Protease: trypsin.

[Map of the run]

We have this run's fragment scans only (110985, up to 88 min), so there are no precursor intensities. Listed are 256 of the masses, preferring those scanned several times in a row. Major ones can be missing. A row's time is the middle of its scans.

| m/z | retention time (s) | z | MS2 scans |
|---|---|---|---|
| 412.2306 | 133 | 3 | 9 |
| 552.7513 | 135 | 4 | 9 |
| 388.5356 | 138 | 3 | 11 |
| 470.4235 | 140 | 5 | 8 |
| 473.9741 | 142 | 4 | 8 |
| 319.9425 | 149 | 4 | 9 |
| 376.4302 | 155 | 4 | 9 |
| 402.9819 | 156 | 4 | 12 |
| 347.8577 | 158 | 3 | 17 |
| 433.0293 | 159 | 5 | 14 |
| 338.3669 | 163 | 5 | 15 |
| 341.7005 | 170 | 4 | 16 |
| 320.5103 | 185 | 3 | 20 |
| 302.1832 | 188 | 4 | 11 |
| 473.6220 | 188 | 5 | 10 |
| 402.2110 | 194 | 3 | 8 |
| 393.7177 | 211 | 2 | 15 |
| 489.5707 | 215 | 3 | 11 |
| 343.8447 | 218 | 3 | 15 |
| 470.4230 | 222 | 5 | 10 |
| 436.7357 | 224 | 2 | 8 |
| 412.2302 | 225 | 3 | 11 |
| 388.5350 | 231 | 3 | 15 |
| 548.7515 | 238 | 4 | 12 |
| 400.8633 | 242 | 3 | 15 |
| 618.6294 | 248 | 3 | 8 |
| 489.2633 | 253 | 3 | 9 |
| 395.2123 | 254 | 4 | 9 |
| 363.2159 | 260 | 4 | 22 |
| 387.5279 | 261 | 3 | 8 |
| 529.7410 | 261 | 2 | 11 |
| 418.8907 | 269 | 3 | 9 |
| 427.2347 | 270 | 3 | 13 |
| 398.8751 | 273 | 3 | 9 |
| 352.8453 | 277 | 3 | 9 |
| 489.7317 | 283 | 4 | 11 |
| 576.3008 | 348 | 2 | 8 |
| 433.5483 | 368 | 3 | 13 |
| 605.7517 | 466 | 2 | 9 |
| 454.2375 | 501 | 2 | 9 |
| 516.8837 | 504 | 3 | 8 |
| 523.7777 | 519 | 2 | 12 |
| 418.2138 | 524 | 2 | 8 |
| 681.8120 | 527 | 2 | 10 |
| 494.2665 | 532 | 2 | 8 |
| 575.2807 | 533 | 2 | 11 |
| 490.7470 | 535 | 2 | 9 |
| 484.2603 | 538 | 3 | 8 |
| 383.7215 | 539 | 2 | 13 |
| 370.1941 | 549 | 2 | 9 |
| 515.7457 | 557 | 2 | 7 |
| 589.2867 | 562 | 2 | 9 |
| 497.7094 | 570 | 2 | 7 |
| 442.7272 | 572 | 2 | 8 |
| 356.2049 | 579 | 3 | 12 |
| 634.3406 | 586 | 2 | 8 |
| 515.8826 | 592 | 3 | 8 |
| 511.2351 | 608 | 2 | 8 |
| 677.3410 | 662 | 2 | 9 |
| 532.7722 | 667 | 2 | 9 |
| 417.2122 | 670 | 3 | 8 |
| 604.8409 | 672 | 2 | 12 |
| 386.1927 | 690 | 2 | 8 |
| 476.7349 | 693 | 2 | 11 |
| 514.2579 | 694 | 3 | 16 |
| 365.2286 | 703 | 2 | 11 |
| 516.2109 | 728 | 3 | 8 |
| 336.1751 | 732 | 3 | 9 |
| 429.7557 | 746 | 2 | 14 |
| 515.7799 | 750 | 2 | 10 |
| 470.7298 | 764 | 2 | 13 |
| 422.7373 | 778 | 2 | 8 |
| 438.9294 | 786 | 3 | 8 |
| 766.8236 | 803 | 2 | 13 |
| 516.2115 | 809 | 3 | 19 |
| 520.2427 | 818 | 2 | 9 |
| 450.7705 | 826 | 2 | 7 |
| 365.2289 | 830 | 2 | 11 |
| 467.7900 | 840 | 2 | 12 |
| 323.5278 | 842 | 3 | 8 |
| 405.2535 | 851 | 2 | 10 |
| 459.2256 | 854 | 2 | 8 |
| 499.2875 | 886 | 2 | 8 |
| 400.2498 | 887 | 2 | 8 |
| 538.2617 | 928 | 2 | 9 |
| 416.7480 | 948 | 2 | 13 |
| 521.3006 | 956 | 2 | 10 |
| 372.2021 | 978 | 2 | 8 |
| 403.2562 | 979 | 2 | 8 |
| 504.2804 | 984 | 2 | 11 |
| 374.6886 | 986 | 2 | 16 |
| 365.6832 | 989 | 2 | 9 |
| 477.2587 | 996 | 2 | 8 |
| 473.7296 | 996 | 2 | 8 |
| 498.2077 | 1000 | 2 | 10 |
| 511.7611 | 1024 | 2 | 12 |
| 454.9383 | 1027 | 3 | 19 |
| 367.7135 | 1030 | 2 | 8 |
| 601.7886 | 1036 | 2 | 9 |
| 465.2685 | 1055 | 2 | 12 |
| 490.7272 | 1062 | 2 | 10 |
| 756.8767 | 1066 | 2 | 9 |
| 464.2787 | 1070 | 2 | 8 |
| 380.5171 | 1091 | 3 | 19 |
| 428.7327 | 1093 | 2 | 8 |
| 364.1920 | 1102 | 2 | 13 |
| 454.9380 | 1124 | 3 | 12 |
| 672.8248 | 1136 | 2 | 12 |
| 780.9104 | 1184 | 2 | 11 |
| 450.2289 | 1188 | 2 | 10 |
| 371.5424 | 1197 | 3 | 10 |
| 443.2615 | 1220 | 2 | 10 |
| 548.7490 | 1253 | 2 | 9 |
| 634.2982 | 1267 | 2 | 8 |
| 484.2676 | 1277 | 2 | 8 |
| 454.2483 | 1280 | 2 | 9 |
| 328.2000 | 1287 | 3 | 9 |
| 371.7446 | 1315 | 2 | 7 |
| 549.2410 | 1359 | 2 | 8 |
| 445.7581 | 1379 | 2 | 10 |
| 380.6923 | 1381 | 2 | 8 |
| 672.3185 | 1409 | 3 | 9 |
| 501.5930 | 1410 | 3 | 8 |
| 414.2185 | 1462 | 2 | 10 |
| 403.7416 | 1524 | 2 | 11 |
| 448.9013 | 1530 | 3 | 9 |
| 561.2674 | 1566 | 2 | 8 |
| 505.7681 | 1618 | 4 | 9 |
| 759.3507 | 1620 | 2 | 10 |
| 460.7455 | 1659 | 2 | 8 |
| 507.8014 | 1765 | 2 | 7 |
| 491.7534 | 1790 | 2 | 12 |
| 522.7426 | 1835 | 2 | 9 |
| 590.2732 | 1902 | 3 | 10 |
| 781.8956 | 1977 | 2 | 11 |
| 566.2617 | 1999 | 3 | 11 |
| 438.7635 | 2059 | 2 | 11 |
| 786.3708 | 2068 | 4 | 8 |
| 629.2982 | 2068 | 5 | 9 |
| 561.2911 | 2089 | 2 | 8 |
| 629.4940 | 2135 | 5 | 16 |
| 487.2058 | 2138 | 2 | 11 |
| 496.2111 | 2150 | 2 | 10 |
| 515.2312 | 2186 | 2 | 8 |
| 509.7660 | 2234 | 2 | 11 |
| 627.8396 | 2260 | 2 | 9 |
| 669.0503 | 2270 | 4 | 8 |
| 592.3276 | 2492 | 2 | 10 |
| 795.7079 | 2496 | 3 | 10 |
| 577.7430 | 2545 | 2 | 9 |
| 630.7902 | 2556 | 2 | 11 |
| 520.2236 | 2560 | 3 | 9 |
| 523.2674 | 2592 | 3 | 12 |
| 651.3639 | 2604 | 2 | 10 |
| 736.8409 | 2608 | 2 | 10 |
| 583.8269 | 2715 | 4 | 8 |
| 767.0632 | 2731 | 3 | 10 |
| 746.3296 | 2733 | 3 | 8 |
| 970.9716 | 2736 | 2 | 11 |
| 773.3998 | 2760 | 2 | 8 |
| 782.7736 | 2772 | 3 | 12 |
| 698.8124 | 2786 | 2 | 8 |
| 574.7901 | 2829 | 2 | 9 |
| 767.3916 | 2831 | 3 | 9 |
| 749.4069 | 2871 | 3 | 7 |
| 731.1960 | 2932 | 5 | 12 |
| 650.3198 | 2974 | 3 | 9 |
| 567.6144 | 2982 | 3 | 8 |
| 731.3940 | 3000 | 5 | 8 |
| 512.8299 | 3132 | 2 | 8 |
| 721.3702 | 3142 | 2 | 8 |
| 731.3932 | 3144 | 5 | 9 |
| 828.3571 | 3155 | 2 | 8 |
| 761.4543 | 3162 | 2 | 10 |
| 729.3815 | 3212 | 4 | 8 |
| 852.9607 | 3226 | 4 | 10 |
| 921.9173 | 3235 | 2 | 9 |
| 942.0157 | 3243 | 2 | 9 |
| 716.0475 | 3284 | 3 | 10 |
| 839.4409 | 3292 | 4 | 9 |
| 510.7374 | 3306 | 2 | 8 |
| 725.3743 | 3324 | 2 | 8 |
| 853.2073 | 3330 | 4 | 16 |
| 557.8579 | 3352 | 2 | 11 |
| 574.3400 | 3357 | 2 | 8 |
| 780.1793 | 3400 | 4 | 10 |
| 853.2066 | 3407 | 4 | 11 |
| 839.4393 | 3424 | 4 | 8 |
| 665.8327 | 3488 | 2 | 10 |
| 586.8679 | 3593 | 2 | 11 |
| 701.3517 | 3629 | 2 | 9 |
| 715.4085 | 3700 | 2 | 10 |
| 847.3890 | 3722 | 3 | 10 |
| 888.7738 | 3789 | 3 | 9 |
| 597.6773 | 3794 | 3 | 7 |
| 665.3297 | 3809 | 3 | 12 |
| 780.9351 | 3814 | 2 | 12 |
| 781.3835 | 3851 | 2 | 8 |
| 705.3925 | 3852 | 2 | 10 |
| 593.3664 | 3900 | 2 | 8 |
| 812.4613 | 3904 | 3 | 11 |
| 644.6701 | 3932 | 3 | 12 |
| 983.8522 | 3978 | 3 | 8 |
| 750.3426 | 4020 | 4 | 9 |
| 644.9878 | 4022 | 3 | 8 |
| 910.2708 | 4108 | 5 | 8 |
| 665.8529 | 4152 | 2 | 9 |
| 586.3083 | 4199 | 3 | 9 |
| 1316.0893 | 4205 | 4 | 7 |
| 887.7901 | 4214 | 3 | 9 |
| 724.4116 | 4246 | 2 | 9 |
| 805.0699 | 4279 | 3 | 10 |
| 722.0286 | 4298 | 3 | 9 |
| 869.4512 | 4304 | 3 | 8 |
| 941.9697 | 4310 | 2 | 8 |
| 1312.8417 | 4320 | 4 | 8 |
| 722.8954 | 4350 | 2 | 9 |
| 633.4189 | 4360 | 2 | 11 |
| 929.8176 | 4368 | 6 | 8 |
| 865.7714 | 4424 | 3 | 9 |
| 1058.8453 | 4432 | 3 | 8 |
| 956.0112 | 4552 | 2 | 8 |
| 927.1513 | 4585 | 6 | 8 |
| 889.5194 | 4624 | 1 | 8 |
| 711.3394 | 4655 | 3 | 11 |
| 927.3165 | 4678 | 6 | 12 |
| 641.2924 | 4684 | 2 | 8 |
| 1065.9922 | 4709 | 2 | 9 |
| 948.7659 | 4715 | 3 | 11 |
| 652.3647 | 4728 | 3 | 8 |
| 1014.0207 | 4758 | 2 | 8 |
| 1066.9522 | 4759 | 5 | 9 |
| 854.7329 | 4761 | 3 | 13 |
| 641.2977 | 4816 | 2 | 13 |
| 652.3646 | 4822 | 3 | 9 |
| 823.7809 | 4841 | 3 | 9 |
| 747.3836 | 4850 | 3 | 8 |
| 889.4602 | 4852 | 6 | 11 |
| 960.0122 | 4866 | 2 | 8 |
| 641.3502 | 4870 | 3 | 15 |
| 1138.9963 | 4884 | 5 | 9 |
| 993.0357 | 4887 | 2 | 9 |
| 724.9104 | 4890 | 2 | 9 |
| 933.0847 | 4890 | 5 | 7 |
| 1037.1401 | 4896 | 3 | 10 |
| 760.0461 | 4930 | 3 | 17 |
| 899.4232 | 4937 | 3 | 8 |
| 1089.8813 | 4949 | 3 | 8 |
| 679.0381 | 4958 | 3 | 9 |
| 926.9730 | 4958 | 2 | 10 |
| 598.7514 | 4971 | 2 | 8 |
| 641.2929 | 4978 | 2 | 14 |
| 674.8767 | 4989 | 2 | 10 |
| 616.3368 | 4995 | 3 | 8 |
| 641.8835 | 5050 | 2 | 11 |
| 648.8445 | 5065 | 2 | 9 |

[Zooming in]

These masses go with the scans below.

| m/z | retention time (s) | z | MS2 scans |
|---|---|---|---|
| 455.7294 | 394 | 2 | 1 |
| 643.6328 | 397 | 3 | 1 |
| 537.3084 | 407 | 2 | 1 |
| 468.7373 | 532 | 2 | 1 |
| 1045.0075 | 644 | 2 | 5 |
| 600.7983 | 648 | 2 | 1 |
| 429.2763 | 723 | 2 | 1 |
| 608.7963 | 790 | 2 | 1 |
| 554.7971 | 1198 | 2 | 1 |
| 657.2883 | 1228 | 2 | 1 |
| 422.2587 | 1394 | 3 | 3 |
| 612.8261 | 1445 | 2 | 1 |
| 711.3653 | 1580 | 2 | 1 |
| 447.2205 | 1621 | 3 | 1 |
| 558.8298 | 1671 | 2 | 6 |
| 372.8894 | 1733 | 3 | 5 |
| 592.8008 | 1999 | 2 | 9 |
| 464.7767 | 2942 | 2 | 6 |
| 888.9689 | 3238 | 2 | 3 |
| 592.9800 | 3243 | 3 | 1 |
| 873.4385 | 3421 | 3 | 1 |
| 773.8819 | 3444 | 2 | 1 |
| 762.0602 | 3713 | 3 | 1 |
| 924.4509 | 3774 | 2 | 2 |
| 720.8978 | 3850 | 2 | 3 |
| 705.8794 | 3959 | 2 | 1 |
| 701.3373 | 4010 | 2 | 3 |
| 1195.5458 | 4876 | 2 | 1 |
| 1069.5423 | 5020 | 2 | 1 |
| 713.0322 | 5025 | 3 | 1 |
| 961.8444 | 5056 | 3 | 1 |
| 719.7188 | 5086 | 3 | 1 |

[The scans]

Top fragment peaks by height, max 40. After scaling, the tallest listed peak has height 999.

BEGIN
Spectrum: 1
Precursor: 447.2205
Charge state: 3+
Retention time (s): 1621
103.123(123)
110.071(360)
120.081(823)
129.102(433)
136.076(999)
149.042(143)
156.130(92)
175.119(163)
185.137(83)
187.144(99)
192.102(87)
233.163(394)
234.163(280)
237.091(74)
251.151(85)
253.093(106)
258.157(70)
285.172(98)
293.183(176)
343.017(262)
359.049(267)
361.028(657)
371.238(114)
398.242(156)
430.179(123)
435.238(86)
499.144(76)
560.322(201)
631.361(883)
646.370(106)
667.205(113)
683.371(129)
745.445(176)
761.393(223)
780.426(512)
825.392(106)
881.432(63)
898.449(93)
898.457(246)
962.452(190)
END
Proposed peptides:
1) YTLHDFQIM[Oxidation]R, probability 90%
Peak labels: 110.071 [imm. H]; 120.081 [imm. F]; 136.076 [imm. Y]; 175.119 [y1]; 258.157 [y2-CH4SO]; 371.238 [y3-CH4SO]; 435.238 [y3]; 646.370 [y5-CH4SO]; 761.393 [y6-CH4SO]; 825.392 [y6]; 898.457 [y7-CH4SO]; 962.452 [y7]

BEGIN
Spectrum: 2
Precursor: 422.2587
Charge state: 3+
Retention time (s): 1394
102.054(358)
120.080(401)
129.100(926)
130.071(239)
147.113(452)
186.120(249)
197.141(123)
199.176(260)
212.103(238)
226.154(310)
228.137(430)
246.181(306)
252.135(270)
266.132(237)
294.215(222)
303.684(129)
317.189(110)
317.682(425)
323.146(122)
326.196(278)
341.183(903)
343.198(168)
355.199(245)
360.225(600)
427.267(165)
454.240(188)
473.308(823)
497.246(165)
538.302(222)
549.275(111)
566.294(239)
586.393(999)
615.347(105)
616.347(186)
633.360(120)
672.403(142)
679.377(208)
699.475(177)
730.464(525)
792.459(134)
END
Proposed peptides:
1) PKPNELLINVK, probability 90%
Peak labels: 102.054 [imm. E]; 147.113 [y1]; 226.154 [b2]; 246.181 [y2]; 343.198 [y3-NH3]; 360.225 [y3]; 473.308 [y4]; 538.302 [a5]; 566.294 [b5]; 586.393 [y5]; 679.377 [b6]; 699.475 [y6]; 792.459 [b7]

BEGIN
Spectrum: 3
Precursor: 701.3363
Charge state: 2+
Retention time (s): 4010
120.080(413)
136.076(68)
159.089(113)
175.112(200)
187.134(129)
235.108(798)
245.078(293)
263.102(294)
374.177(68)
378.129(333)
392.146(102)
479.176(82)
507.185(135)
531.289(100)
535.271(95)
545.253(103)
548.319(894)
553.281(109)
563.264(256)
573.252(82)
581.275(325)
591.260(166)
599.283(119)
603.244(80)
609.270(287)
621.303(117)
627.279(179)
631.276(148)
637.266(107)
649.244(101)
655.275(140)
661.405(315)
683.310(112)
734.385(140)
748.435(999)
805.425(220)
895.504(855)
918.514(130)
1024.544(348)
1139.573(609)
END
Proposed peptides:
1) DFDEFSLPYLR, probability 99%
Peak labels: 120.080 [imm. F]; 136.076 [imm. Y]; 235.108 [a2]; 245.078 [internal DE]; 263.102 [b2]; 378.129 [b3]; 392.146 [internal FDE]; 479.176 [internal DEFS]; 531.289 [y4-NH3]; 548.319 [y4]; 661.405 [y5]; 748.435 [y6]; 895.504 [y7]; 1024.544 [y8]; 1139.573 [y9]

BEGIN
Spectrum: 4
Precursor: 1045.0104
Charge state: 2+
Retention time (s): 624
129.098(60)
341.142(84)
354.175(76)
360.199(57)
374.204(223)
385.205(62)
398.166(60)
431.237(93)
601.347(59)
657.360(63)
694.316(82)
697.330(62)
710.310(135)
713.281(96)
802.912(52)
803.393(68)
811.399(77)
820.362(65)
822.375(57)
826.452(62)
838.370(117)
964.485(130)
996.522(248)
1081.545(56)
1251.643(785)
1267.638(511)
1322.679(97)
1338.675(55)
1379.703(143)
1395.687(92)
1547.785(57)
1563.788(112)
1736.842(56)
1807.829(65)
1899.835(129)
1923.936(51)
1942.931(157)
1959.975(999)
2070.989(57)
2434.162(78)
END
Proposed peptides:
1) GAP[Oxidation]GADGPAGAPGTP[Oxidation]GPQGIAGQR, probability 25%
2) GAPGADGP[Oxidation]AGAPGTP[Oxidation]GPQGIAGQR, probability 10%
Peak labels (first sequence): 360.199 [y3]; 431.237 [y4]; 601.347 [y6]; 710.310 [b9]; 802.912 [y18 2+]; 820.362 [b11-H2O]; 826.452 [y8]; 838.370 [b11]; 996.522 [y10]; 1251.643 [y13]; 1322.679 [y14]; 1379.703 [y15]; 1547.785 [y17]; 1942.931 [y22-H2O]

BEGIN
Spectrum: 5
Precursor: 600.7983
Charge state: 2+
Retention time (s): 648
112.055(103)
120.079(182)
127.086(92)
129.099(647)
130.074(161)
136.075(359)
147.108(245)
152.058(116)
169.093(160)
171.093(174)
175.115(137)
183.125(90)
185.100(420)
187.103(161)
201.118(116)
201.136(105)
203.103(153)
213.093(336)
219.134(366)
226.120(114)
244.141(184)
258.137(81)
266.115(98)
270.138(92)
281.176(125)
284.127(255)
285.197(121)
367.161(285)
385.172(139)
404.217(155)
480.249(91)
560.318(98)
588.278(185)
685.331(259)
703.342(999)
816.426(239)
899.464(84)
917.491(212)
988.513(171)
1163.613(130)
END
Proposed peptides:
1) DPATLP[Oxidation]WGAEK, probability 50%
2) DPATLPW[Oxidation]GAEK, probability 25%
Peak labels (first sequence): 266.115 [b3-H2O]; 284.127 [b3]; 367.161 [b4-H2O]; 385.172 [b4]; 404.217 [y4]; 480.249 [b5-H2O]; 685.331 [y6-H2O]; 703.342 [y6]; 816.426 [y7]; 899.464 [y8-H2O]; 917.491 [y8]; 988.513 [y9]

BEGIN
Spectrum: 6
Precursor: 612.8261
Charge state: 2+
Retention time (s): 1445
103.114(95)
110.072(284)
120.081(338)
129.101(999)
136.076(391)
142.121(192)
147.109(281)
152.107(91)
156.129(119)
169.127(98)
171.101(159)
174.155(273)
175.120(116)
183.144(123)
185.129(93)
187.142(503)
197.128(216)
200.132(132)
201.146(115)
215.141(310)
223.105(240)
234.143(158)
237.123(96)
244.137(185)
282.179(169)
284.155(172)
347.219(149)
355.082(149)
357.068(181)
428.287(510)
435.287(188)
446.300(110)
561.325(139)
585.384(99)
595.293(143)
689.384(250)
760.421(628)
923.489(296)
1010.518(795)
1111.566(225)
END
Proposed peptides:
1) LTSYAQDVLSK, probability 99%
Peak labels: 129.101 [y1-H2O]; 136.076 [imm. Y]; 187.142 [a2]; 197.128 [b2-H2O]; 215.141 [b2]; 234.143 [y2]; 428.287 [y4-H2O]; 446.300 [y4]; 561.325 [y5]; 689.384 [y6]; 760.421 [y7]; 923.489 [y8]; 1010.518 [y9]; 1111.566 [y10]

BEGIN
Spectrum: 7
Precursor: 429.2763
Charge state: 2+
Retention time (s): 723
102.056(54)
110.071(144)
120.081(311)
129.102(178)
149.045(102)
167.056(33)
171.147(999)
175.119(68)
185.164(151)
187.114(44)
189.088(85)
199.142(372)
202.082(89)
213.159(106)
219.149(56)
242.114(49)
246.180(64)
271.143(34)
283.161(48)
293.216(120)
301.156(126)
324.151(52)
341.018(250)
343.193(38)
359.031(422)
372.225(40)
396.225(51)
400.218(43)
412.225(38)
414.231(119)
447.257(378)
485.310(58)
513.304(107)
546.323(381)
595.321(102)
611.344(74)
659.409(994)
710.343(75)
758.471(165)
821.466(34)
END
Proposed peptides:
1) VVLVSNVK, probability 99%
Peak labels: 129.102 [y1-H2O]; 171.147 [a2]; 185.164 [internal VL-CO]; 199.142 [b2]; 202.082 [internal SN]; 213.159 [internal VL]; 246.180 [y2]; 343.193 [y3-NH3]; 400.218 [internal VSNV]; 414.231 [internal LVSN]; 447.257 [y4]; 546.323 [y5]; 659.409 [y6]; 758.471 [y7]

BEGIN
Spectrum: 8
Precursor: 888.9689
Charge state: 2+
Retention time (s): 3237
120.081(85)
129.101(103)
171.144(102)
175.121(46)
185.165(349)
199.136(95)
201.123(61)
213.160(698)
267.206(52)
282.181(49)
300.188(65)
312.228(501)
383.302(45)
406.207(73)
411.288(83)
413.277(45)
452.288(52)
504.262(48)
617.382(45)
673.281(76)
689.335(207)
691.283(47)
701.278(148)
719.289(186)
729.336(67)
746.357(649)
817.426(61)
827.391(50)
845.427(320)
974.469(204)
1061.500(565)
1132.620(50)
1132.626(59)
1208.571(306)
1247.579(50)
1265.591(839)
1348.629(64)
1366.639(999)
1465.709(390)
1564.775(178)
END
Proposed peptides:
1) VIVVTGFSEVGPWGSSR, probability 99%
Peak labels: 120.081 [imm. F]; 175.121 [y1]; 185.165 [a2]; 201.123 [internal VT]; 213.160 [b2]; 312.228 [b3]; 406.207 [y4]; 413.277 [internal IVVT]; 689.335 [y6]; 729.336 [y7-NH3]; 746.357 [y7]; 845.427 [y8]; 974.469 [y9]; 1061.500 [y10]; 1208.571 [y11]; 1247.579 [y12-H2O]; 1265.591 [y12]; 1348.629 [y13-H2O]; 1366.639 [y13]; 1465.709 [y14]; 1564.775 [y15]

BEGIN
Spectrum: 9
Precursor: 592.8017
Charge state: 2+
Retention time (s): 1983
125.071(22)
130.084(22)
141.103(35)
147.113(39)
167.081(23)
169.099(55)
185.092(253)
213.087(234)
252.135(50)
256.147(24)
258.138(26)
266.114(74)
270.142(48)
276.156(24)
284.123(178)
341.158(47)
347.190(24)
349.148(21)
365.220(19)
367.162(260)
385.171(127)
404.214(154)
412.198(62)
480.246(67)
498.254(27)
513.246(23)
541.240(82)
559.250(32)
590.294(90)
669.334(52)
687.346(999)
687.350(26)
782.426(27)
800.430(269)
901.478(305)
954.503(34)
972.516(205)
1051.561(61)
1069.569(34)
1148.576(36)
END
Proposed peptides:
1) DPATLPWGAEK, probability 99%
Peak labels: 147.113 [y1]; 185.092 [a2]; 213.087 [b2]; 266.114 [b3-H2O]; 276.156 [y2]; 284.123 [b3]; 341.158 [internal PWG]; 347.190 [y3]; 367.162 [b4-H2O]; 385.171 [b4]; 404.214 [y4]; 412.198 [internal PWGA]; 480.246 [b5-H2O]; 498.254 [b5]; 541.240 [internal PWGAE]; 590.294 [y5]; 669.334 [y6-H2O]; 687.346 [y6]; 782.426 [y7-H2O]; 800.430 [y7]; 901.478 [y8]; 954.503 [y9-H2O]; 972.516 [y9]; 1051.561 [y10-H2O]; 1069.569 [y10]

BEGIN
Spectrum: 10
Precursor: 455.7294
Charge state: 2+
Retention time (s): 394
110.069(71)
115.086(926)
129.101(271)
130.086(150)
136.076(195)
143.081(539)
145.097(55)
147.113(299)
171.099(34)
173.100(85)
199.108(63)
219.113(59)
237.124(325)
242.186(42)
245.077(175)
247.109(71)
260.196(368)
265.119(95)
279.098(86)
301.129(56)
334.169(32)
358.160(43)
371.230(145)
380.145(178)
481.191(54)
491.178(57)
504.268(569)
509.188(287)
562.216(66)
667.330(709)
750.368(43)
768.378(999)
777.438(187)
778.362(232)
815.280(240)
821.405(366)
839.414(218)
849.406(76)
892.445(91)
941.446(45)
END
Proposed peptides:
1) AATYDEIK, probability 99%
Peak labels: 115.086 [a2]; 129.101 [y1-H2O]; 130.086 [y1-NH3]; 136.076 [imm. Y]; 143.081 [b2]; 147.113 [y1]; 237.124 [internal TY-CO]; 242.186 [y2-H2O]; 245.077 [internal DE]; 247.109 [internal TY-H2O]; 260.196 [y2]; 265.119 [internal TY]; 279.098 [internal YD]; 334.169 [y5 2+]; 358.160 [internal DEI]; 371.230 [y3-H2O]; 380.145 [internal TYD]; 504.268 [y4]; 509.188 [internal TYDE]; 667.330 [y5]; 750.368 [y6-H2O]; 768.378 [y6]; 821.405 [y7-H2O]; 839.414 [y7]

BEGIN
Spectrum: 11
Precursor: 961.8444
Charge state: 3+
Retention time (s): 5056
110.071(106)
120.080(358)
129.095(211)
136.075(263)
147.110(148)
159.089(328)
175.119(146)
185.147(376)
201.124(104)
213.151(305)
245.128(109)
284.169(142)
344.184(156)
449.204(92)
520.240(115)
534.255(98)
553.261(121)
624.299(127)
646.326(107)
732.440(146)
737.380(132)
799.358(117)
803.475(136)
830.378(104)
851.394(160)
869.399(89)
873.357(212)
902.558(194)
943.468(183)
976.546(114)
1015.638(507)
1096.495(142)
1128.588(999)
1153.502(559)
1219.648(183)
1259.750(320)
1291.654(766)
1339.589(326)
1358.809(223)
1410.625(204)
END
Proposed peptides:
1) IVAPIITHGIPFVIAWGEDDLANEYK with an M+2 precursor, probability 90%
Peak labels: 110.071 [imm. H]; 120.080 [imm. F]; 136.075 [imm. Y]; 147.110 [y1]; 159.089 [imm. W]; 245.128 [internal PF]; 553.261 [y4]; 624.299 [y5]; 737.380 [y6]; 902.558 [b9]; 1015.638 [b10]; 1096.495 [y9]; 1153.502 [y10]; 1259.750 [b12]; 1339.589 [y11]; 1358.809 [b13]; 1410.625 [y12]

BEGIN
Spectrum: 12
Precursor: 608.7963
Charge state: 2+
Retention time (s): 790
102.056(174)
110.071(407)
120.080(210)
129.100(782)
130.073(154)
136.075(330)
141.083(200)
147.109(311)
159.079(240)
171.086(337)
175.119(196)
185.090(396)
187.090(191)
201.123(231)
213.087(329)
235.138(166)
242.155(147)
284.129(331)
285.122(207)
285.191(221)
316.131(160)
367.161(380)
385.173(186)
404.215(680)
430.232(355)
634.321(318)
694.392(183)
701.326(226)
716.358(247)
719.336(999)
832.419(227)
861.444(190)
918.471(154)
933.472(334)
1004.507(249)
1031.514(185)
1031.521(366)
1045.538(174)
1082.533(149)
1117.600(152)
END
Relative to scan 9, the neutral mass is about 31.99 Da heavier. The peaks in common include that scan's b2, b3, b4 and y4. Shifted by that mass: that scan's y6 to 719.336, y7 to 832.419, y8 to 933.472, y9 to 1004.507.
Proposed peptides:
1) DPATLPW[Dioxidation]GAEK, probability 85%
Peak labels: 102.056 [imm. E]; 185.090 [a2]; 213.087 [b2]; 284.129 [b3]; 367.161 [b4-H2O]; 385.173 [b4]; 404.215 [y4]; 701.326 [y6-H2O]; 719.336 [y6]; 832.419 [y7]; 933.472 [y8]; 1004.507 [y9]

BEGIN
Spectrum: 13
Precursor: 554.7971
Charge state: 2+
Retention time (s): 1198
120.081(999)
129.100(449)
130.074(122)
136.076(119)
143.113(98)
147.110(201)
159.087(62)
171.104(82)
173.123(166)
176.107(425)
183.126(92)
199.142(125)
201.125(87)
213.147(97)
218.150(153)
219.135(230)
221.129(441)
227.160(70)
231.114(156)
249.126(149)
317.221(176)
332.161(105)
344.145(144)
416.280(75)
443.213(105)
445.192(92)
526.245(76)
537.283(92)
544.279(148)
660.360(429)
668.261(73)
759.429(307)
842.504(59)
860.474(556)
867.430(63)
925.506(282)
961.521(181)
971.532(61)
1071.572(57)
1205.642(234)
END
Proposed peptides:
1) FTTVDEVVAK, probability 99%
Peak labels: 120.081 [imm. F]; 201.125 [y2-NH3]; 218.150 [y2]; 221.129 [a2]; 231.114 [b2-H2O]; 249.126 [b2]; 317.221 [y3]; 332.161 [b3-H2O]; 344.145 [internal VDE]; 443.213 [internal VDEV]; 445.192 [internal TVDE]; 660.360 [y6]; 759.429 [y7]; 860.474 [y8]; 961.521 [y9]

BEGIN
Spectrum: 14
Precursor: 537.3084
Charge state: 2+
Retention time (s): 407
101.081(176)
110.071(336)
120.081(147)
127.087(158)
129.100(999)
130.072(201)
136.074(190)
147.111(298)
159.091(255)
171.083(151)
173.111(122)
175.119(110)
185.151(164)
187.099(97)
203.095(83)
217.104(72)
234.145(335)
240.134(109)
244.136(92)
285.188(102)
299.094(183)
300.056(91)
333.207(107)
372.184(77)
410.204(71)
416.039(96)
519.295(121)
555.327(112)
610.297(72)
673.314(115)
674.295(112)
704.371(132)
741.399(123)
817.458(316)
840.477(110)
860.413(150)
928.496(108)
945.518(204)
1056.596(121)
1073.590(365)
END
Proposed peptides:
1) KQINAWVSK, probability 99%
Peak labels: 147.111 [y1]; 159.091 [imm. W]; 234.145 [y2]; 240.134 [b2-NH3]; 333.207 [y3]; 519.295 [y4]; 555.327 [b5]; 704.371 [y6]; 741.399 [b6]; 817.458 [y7]; 840.477 [b7]; 928.496 [y8-NH3]; 945.518 [y8]

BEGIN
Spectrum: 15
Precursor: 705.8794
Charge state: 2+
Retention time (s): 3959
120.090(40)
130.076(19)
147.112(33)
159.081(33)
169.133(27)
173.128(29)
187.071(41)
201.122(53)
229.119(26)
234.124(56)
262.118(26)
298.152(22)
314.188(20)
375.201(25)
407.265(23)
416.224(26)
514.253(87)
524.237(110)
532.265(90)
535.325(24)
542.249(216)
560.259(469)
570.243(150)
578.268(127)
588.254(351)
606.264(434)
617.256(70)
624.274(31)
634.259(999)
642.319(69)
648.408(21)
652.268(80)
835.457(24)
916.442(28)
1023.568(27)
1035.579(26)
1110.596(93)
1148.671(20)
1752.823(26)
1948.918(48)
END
Proposed peptides:
1) DAISNNFIQFLK with an M+1 precursor, probability 90%
Peak labels: 147.112 [y1]; 187.071 [b2]; 407.265 [y3]; 535.325 [y4]; 648.408 [y5]; 1023.568 [y8]; 1110.596 [y9]

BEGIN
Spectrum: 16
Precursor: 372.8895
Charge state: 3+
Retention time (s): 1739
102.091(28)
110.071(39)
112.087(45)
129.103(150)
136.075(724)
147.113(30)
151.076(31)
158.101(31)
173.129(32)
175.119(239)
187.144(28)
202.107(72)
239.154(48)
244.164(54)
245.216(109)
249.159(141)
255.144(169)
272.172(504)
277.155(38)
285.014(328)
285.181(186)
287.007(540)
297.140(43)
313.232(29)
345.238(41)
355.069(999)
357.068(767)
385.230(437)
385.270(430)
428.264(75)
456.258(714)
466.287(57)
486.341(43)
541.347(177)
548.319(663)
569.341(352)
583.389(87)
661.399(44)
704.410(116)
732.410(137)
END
Proposed peptides:
1) RIDALYLPR, probability 99%
Peak labels: 112.087 [imm. R-NH3]; 136.075 [imm. Y]; 175.119 [y1]; 249.159 [internal LY-CO]; 255.144 [y2-NH3]; 272.172 [y2]; 277.155 [internal LY]; 428.264 [a4]; 456.258 [b4]; 541.347 [a5]; 548.319 [y4]; 569.341 [b5]; 661.399 [y5]; 704.410 [a6]; 732.410 [b6]

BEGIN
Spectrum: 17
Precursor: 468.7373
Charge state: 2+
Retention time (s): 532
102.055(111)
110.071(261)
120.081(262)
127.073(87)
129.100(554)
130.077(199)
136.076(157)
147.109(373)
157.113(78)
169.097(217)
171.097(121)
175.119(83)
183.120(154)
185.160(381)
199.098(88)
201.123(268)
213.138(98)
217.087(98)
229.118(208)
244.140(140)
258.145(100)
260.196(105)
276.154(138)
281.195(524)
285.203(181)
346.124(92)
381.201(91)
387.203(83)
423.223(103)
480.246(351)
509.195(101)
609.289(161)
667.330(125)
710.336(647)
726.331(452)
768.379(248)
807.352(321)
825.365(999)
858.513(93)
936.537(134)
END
Proposed peptides:
1) [Delta:H(2)C(2)]-AATYDEIK, probability 35%
Peak labels: 102.055 [imm. E]; 136.076 [imm. Y]; 169.097 [b2]; 260.196 [y2]; 667.330 [y5]; 768.379 [y6]

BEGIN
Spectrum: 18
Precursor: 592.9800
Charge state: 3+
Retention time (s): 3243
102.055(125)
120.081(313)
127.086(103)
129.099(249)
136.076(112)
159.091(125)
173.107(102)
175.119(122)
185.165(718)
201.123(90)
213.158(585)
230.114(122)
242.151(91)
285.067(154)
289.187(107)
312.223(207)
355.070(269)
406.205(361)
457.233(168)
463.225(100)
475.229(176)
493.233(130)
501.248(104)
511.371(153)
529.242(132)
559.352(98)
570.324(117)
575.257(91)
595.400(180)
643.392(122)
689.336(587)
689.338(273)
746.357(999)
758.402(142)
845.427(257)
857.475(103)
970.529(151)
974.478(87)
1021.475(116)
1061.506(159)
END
The same neutral mass as scan 8, in a different charge state and at about the same time. The peaks in common include that scan's b2, y1, y4, y6, y7, y8, y9 and y10.
Proposed peptides:
1) VIVVTGFSEVGPWGSSR, probability 99%
Peak labels: 102.055 [imm. E]; 120.081 [imm. F]; 159.091 [imm. W]; 175.119 [y1]; 185.165 [a2]; 201.123 [internal VT]; 213.158 [b2]; 406.205 [y4]; 575.257 [y5-NH3]; 689.336 [y6]; 746.357 [y7]; 845.427 [y8]; 974.478 [y9]; 1061.506 [y10]

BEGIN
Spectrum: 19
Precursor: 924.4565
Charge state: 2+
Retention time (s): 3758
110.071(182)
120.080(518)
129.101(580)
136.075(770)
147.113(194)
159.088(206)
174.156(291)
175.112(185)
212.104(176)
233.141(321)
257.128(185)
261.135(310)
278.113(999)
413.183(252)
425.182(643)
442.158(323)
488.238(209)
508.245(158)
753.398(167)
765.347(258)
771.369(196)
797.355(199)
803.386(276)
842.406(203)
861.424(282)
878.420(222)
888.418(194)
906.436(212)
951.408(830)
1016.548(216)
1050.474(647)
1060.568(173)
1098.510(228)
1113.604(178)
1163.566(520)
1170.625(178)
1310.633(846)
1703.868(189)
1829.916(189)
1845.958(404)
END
Proposed peptides:
1) YNFIFIVGEQEMTEK, probability 90%
Peak labels: 120.080 [imm. F]; 129.101 [y1-H2O]; 136.075 [imm. Y]; 147.113 [y1]; 278.113 [b2]; 425.182 [b3]; 508.245 [y4]; 765.347 [y6]; 951.408 [y8]; 1050.474 [y9]; 1163.566 [y10]; 1310.633 [y11]

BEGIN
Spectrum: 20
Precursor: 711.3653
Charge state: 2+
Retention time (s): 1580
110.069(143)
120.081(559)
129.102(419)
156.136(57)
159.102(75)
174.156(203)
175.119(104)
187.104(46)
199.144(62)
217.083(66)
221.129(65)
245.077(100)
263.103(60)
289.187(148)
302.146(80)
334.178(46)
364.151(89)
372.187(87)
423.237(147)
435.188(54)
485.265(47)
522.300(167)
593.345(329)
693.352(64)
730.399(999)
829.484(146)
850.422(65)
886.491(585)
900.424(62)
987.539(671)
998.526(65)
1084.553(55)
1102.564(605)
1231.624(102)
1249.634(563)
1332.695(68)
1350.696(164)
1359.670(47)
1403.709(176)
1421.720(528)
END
Proposed peptides:
1) ATFDTGVHAVTFR, probability 99%
Peak labels: 110.069 [imm. H]; 120.081 [imm. F]; 175.119 [y1]; 217.083 [internal DT]; 263.103 [internal FD]; 302.146 [b3-H2O]; 364.151 [internal TFD]; 423.237 [y3]; 435.188 [b4]; 485.265 [y9-H2O 2+]; 522.300 [y4]; 593.345 [y5]; 730.399 [y6]; 886.491 [y8]; 900.424 [b9]; 987.539 [y9]; 1084.553 [y10-H2O]; 1102.564 [y10]; 1231.624 [y11-H2O]; 1249.634 [y11]; 1350.696 [y12]; 1421.720 [precursor]

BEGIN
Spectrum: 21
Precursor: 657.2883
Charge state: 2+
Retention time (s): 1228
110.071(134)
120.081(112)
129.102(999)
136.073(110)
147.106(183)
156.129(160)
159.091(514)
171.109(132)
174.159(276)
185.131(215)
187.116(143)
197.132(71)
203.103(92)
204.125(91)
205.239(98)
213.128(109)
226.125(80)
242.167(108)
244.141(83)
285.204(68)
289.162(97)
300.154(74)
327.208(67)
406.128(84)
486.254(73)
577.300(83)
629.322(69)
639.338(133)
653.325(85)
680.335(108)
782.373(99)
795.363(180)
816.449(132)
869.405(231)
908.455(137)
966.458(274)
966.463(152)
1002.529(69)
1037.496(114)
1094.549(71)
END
Proposed peptides:
1) M[Oxidation]EEIDLYDNR, probability 90%
Peak labels: 289.162 [y2]; 406.128 [b3]; 680.335 [y5]; 795.363 [y6]; 908.455 [y7]; 1037.496 [y8]

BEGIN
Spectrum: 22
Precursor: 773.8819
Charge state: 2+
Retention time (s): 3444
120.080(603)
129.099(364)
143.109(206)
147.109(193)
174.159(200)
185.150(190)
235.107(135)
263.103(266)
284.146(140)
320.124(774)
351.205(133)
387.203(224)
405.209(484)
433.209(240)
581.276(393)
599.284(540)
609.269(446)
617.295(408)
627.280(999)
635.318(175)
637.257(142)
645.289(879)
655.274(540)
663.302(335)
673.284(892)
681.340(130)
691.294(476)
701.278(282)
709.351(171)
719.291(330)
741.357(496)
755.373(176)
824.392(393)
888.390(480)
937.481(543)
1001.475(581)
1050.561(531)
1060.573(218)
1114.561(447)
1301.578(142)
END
Proposed peptides:
1) FDGIIIM[Oxidation]GGFEGFK, probability 99%
Peak labels: 120.080 [imm. F]; 235.107 [a2]; 263.103 [b2]; 320.124 [b3]; 351.205 [y3]; 433.209 [b4]; 741.357 [y7]; 824.392 [y8-CH4SO]; 888.390 [y8]; 937.481 [y9-CH4SO]; 1001.475 [y9]; 1050.561 [y10-CH4SO]; 1114.561 [y10]

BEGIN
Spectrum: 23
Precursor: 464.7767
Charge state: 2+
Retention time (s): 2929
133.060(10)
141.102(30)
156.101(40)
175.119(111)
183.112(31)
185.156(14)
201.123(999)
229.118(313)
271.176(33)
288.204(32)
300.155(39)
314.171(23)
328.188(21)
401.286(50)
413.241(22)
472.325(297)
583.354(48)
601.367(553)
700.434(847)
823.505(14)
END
Proposed peptides:
1) DIVEALIR, probability 99%
Peak labels: 175.119 [y1]; 201.123 [a2]; 229.118 [b2]; 271.176 [y2-NH3]; 288.204 [y2]; 300.155 [internal VEA]; 314.171 [internal EAL]; 328.188 [b3]; 401.286 [y3]; 413.241 [internal IVEA]; 472.325 [y4]; 583.354 [y5-H2O]; 601.367 [y5]; 700.434 [y6]

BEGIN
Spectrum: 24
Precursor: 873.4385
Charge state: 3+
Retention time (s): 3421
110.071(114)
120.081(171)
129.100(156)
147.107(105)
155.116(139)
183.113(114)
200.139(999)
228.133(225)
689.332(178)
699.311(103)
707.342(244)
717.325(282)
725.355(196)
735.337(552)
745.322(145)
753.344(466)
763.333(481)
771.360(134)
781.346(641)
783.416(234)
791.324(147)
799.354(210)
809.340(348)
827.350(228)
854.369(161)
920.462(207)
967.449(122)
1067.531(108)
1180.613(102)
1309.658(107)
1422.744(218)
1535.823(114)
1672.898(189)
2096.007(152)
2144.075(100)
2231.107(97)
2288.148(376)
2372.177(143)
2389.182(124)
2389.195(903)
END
Proposed peptides:
1) NITGSDENLHILELFHGPTYAFK with an M+2 precursor, probability 50%
2) NITGSDEN[Deamidated]LHILELFHGPTYAFK with an M+1 precursor, probability 45%
Peak labels (first sequence): 110.071 [imm. H]; 120.081 [imm. F]; 183.113 [y3 2+]; 200.139 [a2]; 228.133 [b2]; 920.462 [y8]; 1067.531 [y9]; 1180.613 [y10]; 1309.658 [y11]; 1422.744 [y12]; 1535.823 [y13]; 1672.898 [y14]; 2144.075 [y18]; 2231.107 [y19]; 2288.148 [y20]; 2372.177 [y21-NH3]; 2389.182 [y21]

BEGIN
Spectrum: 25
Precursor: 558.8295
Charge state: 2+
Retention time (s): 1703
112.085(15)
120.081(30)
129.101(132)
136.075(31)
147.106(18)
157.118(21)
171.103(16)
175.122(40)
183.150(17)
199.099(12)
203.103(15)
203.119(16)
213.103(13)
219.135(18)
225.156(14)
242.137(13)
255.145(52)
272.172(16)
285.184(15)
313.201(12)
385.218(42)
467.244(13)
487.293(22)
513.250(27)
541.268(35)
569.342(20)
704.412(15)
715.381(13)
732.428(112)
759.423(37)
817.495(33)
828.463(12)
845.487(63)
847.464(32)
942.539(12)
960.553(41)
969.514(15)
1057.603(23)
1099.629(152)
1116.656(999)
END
The same neutral mass as scan 16, at another charge. Recurring here: scan 16's b5, y1 and y2.
Proposed peptides:
1) RIDALYLPR, probability 99%
Peak labels: 112.085 [imm. R-NH3]; 136.075 [imm. Y]; 175.122 [y1]; 255.145 [y2-NH3]; 272.172 [y2]; 385.218 [b3]; 487.293 [internal LYLP]; 569.342 [b5]; 715.381 [b6-NH3]; 732.428 [y6]; 817.495 [a7]; 828.463 [b7-NH3]; 845.487 [b7]; 847.464 [y7]; 942.539 [b8]; 960.553 [y8]; 1116.656 [precursor]

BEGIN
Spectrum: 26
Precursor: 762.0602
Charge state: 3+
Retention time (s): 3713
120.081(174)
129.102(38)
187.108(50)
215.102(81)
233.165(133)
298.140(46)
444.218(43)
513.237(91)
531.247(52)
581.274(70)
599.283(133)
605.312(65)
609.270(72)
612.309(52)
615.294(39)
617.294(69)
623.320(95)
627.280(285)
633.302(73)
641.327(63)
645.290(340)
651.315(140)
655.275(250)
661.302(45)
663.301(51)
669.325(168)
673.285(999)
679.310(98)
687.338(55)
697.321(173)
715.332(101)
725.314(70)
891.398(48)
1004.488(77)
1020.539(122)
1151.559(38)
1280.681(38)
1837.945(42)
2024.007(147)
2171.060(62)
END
Proposed peptides:
1) LFGEK[Formyl]TYHFLPEFLASTQK, probability 20%
2) [Formyl]-LFGEKTYHFLPEFLASTQK, probability 15%
Peak labels (first sequence): 120.081 [imm. F]; 129.102 [y1-H2O]; 233.165 [a2]; 687.338 [b6-NH3]; 1004.488 [b8]; 1020.539 [y9]; 1151.559 [b9]; 1280.681 [y11]; 1837.945 [y15]; 2024.007 [y17]; 2171.060 [y18]

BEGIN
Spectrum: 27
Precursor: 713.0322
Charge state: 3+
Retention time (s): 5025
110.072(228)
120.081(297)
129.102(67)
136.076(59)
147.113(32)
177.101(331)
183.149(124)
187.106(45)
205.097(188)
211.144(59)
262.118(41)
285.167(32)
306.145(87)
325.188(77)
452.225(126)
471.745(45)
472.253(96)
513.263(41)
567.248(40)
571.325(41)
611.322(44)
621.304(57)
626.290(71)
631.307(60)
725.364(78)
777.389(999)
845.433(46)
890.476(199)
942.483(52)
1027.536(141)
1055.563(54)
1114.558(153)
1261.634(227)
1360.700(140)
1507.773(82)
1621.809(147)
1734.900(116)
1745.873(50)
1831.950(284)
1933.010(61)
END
Proposed peptides:
1) GFTPLNFVFSHLPLDNYR, probability 99%
Peak labels: 110.072 [imm. H]; 120.081 [imm. F]; 136.076 [imm. Y]; 177.101 [a2]; 183.149 [internal PL-CO]; 205.097 [b2]; 211.144 [internal PL]; 262.118 [internal NF]; 306.145 [b3]; 325.188 [internal PLN]; 452.225 [y3]; 472.253 [internal PLNF]; 567.248 [y4]; 571.325 [internal PLNFV]; 611.322 [y15 3+]; 631.307 [y10 2+]; 777.389 [b7]; 890.476 [y7]; 1027.536 [y8]; 1114.558 [y9]; 1261.634 [y10]; 1360.700 [b12]; 1507.773 [y12]; 1621.809 [y13]; 1734.900 [y14]; 1831.950 [y15]; 1933.010 [y16]

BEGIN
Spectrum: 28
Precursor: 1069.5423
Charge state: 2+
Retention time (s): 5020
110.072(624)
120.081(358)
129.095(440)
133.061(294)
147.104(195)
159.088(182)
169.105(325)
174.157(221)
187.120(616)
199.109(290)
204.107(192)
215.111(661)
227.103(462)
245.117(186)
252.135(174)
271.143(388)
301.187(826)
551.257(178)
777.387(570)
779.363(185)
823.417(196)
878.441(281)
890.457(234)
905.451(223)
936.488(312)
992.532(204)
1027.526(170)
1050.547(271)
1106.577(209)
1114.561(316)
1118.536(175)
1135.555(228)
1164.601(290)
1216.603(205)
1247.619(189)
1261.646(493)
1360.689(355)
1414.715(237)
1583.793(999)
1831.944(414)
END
Proposed peptides:
1) GFTPLNFVFSHLPLDNYR with an M+1 precursor, probability 90%
Peak labels: 110.072 [imm. H]; 120.081 [imm. F]; 777.387 [b7]; 890.457 [y7]; 1027.526 [y8]; 1114.561 [y9]; 1247.619 [b11]; 1261.646 [y10]; 1360.689 [b12]; 1831.944 [y15]

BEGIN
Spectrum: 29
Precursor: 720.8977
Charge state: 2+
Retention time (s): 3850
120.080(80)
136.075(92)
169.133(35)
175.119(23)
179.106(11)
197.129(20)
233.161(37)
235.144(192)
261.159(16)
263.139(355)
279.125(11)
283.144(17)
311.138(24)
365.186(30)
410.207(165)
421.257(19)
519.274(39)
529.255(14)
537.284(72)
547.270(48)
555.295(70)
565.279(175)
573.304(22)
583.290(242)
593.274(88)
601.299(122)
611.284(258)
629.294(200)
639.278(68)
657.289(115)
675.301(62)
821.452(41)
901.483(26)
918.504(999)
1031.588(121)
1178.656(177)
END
Proposed peptides:
1) VYFLPVTAEFVR, probability 99%
Peak labels: 120.080 [imm. F]; 136.075 [imm. Y]; 169.133 [internal PV-CO]; 175.119 [y1]; 197.129 [internal PV]; 235.144 [a2]; 261.159 [internal FL]; 263.139 [b2]; 283.144 [internal YF-CO]; 311.138 [internal YF]; 410.207 [b3]; 421.257 [y3]; 821.452 [y7]; 901.483 [y8-NH3]; 918.504 [y8]; 1031.588 [y9]; 1178.656 [y10]

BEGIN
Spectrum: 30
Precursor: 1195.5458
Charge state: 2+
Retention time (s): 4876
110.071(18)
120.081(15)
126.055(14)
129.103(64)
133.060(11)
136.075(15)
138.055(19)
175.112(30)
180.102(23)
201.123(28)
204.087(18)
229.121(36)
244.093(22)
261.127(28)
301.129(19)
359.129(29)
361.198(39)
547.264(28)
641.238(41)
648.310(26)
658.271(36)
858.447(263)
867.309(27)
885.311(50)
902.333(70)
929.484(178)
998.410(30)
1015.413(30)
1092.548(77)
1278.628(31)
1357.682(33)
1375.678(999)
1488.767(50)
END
Proposed peptides:
1) DLADNEDEIPWYAPLTGEWR, probability 99%
Peak labels: 136.075 [imm. Y]; 201.123 [a2]; 229.121 [b2]; 244.093 [internal NE]; 361.198 [y2]; 547.264 [y4]; 641.238 [b6-NH3]; 648.310 [y5]; 658.271 [b6]; 858.447 [y7]; 885.311 [b8-NH3]; 902.333 [b8]; 929.484 [y8]; 1015.413 [b9]; 1092.548 [y9]; 1278.628 [y10]; 1357.682 [y11-H2O]; 1375.678 [y11]; 1488.767 [y12]

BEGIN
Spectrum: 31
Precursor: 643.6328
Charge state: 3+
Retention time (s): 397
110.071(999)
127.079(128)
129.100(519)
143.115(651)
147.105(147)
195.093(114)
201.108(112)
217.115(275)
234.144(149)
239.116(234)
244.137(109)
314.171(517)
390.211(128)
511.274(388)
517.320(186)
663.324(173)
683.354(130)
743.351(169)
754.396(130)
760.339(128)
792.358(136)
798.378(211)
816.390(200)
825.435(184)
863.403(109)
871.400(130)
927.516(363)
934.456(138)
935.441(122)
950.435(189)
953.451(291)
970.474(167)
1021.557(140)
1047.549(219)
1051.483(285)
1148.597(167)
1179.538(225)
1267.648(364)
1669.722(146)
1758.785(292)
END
Proposed peptides:
1) AVAENAGHQTSAESWGTGR, probability 90%
Peak labels: 110.071 [imm. H]; 390.211 [y4]; 663.324 [y6]; 792.358 [y7]; 863.403 [y8]; 950.435 [y9]; 1051.483 [y10]; 1179.538 [y11]; 1669.722 [y16-H2O]; 1758.785 [y17]

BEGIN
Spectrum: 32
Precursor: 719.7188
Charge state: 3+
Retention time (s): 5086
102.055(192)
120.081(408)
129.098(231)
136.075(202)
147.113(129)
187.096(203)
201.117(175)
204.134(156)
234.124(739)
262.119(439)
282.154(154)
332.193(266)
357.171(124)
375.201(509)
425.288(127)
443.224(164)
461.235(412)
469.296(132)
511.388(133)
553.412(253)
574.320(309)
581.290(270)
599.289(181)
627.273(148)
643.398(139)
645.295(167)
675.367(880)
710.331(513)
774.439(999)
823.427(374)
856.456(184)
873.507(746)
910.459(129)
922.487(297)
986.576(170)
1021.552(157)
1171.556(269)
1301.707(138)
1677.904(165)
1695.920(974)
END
Proposed peptides:
1) NFLSPPSIGEEIVVTIEQGK, probability 99%
Peak labels: 102.055 [imm. E]; 120.081 [imm. F]; 147.113 [y1]; 204.134 [y2]; 234.124 [a2]; 262.119 [b2]; 332.193 [y3]; 375.201 [b3]; 443.224 [y4-H2O]; 461.235 [y4]; 574.320 [y5]; 581.290 [internal PPSIGE]; 675.367 [y6]; 774.439 [y7]; 856.456 [b8]; 873.507 [y8]; 1171.556 [b11]; 1301.707 [y12]; 1677.904 [y16-H2O]; 1695.920 [y16]

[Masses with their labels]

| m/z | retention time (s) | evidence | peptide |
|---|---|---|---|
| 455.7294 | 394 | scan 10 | AATYDEIK |
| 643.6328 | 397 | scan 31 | AVAENAGHQTSAESWGTGR |
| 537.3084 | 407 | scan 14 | KQINAWVSK |
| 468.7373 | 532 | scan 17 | [Delta:H(2)C(2)]-AATYDEIK (only a guess) |
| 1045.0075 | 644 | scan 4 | GAP[Oxidation]GADGPAGAPGTP[Oxidation]GPQGIAGQR (only a guess) |
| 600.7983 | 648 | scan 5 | DPATLP[Oxidation]WGAEK (uncertain) |
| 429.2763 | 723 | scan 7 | VVLVSNVK |
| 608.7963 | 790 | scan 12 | DPATLPW[Dioxidation]GAEK |
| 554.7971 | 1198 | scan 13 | FTTVDEVVAK |
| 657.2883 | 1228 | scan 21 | M[Oxidation]EEIDLYDNR |
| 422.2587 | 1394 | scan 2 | PKPNELLINVK |
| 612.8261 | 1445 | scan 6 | LTSYAQDVLSK |
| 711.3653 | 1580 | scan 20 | ATFDTGVHAVTFR |
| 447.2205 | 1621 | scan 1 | YTLHDFQIM[Oxidation]R |
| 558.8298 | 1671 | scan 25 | RIDALYLPR |
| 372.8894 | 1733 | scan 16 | RIDALYLPR |
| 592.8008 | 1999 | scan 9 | DPATLPWGAEK |
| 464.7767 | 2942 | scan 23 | DIVEALIR |
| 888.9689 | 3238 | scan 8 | VIVVTGFSEVGPWGSSR |
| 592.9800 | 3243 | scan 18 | VIVVTGFSEVGPWGSSR |
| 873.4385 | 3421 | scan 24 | NITGSDENLHILELFHGPTYAFK with an M+2 precursor (uncertain) |
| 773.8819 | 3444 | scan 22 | FDGIIIM[Oxidation]GGFEGFK |
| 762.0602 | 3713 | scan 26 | LFGEK[Formyl]TYHFLPEFLASTQK (only a guess) |
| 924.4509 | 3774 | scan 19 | YNFIFIVGEQEMTEK |
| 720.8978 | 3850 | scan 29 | VYFLPVTAEFVR |
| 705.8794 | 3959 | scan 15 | DAISNNFIQFLK with an M+1 precursor |
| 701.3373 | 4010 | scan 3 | DFDEFSLPYLR |
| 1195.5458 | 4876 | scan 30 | DLADNEDEIPWYAPLTGEWR |
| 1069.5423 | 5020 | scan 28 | GFTPLNFVFSHLPLDNYR with an M+1 precursor |
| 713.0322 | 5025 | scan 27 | GFTPLNFVFSHLPLDNYR |
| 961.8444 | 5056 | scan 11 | IVAPIITHGIPFVIAWGEDDLANEYK with an M+2 precursor |
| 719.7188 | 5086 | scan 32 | NFLSPPSIGEEIVVTIEQGK |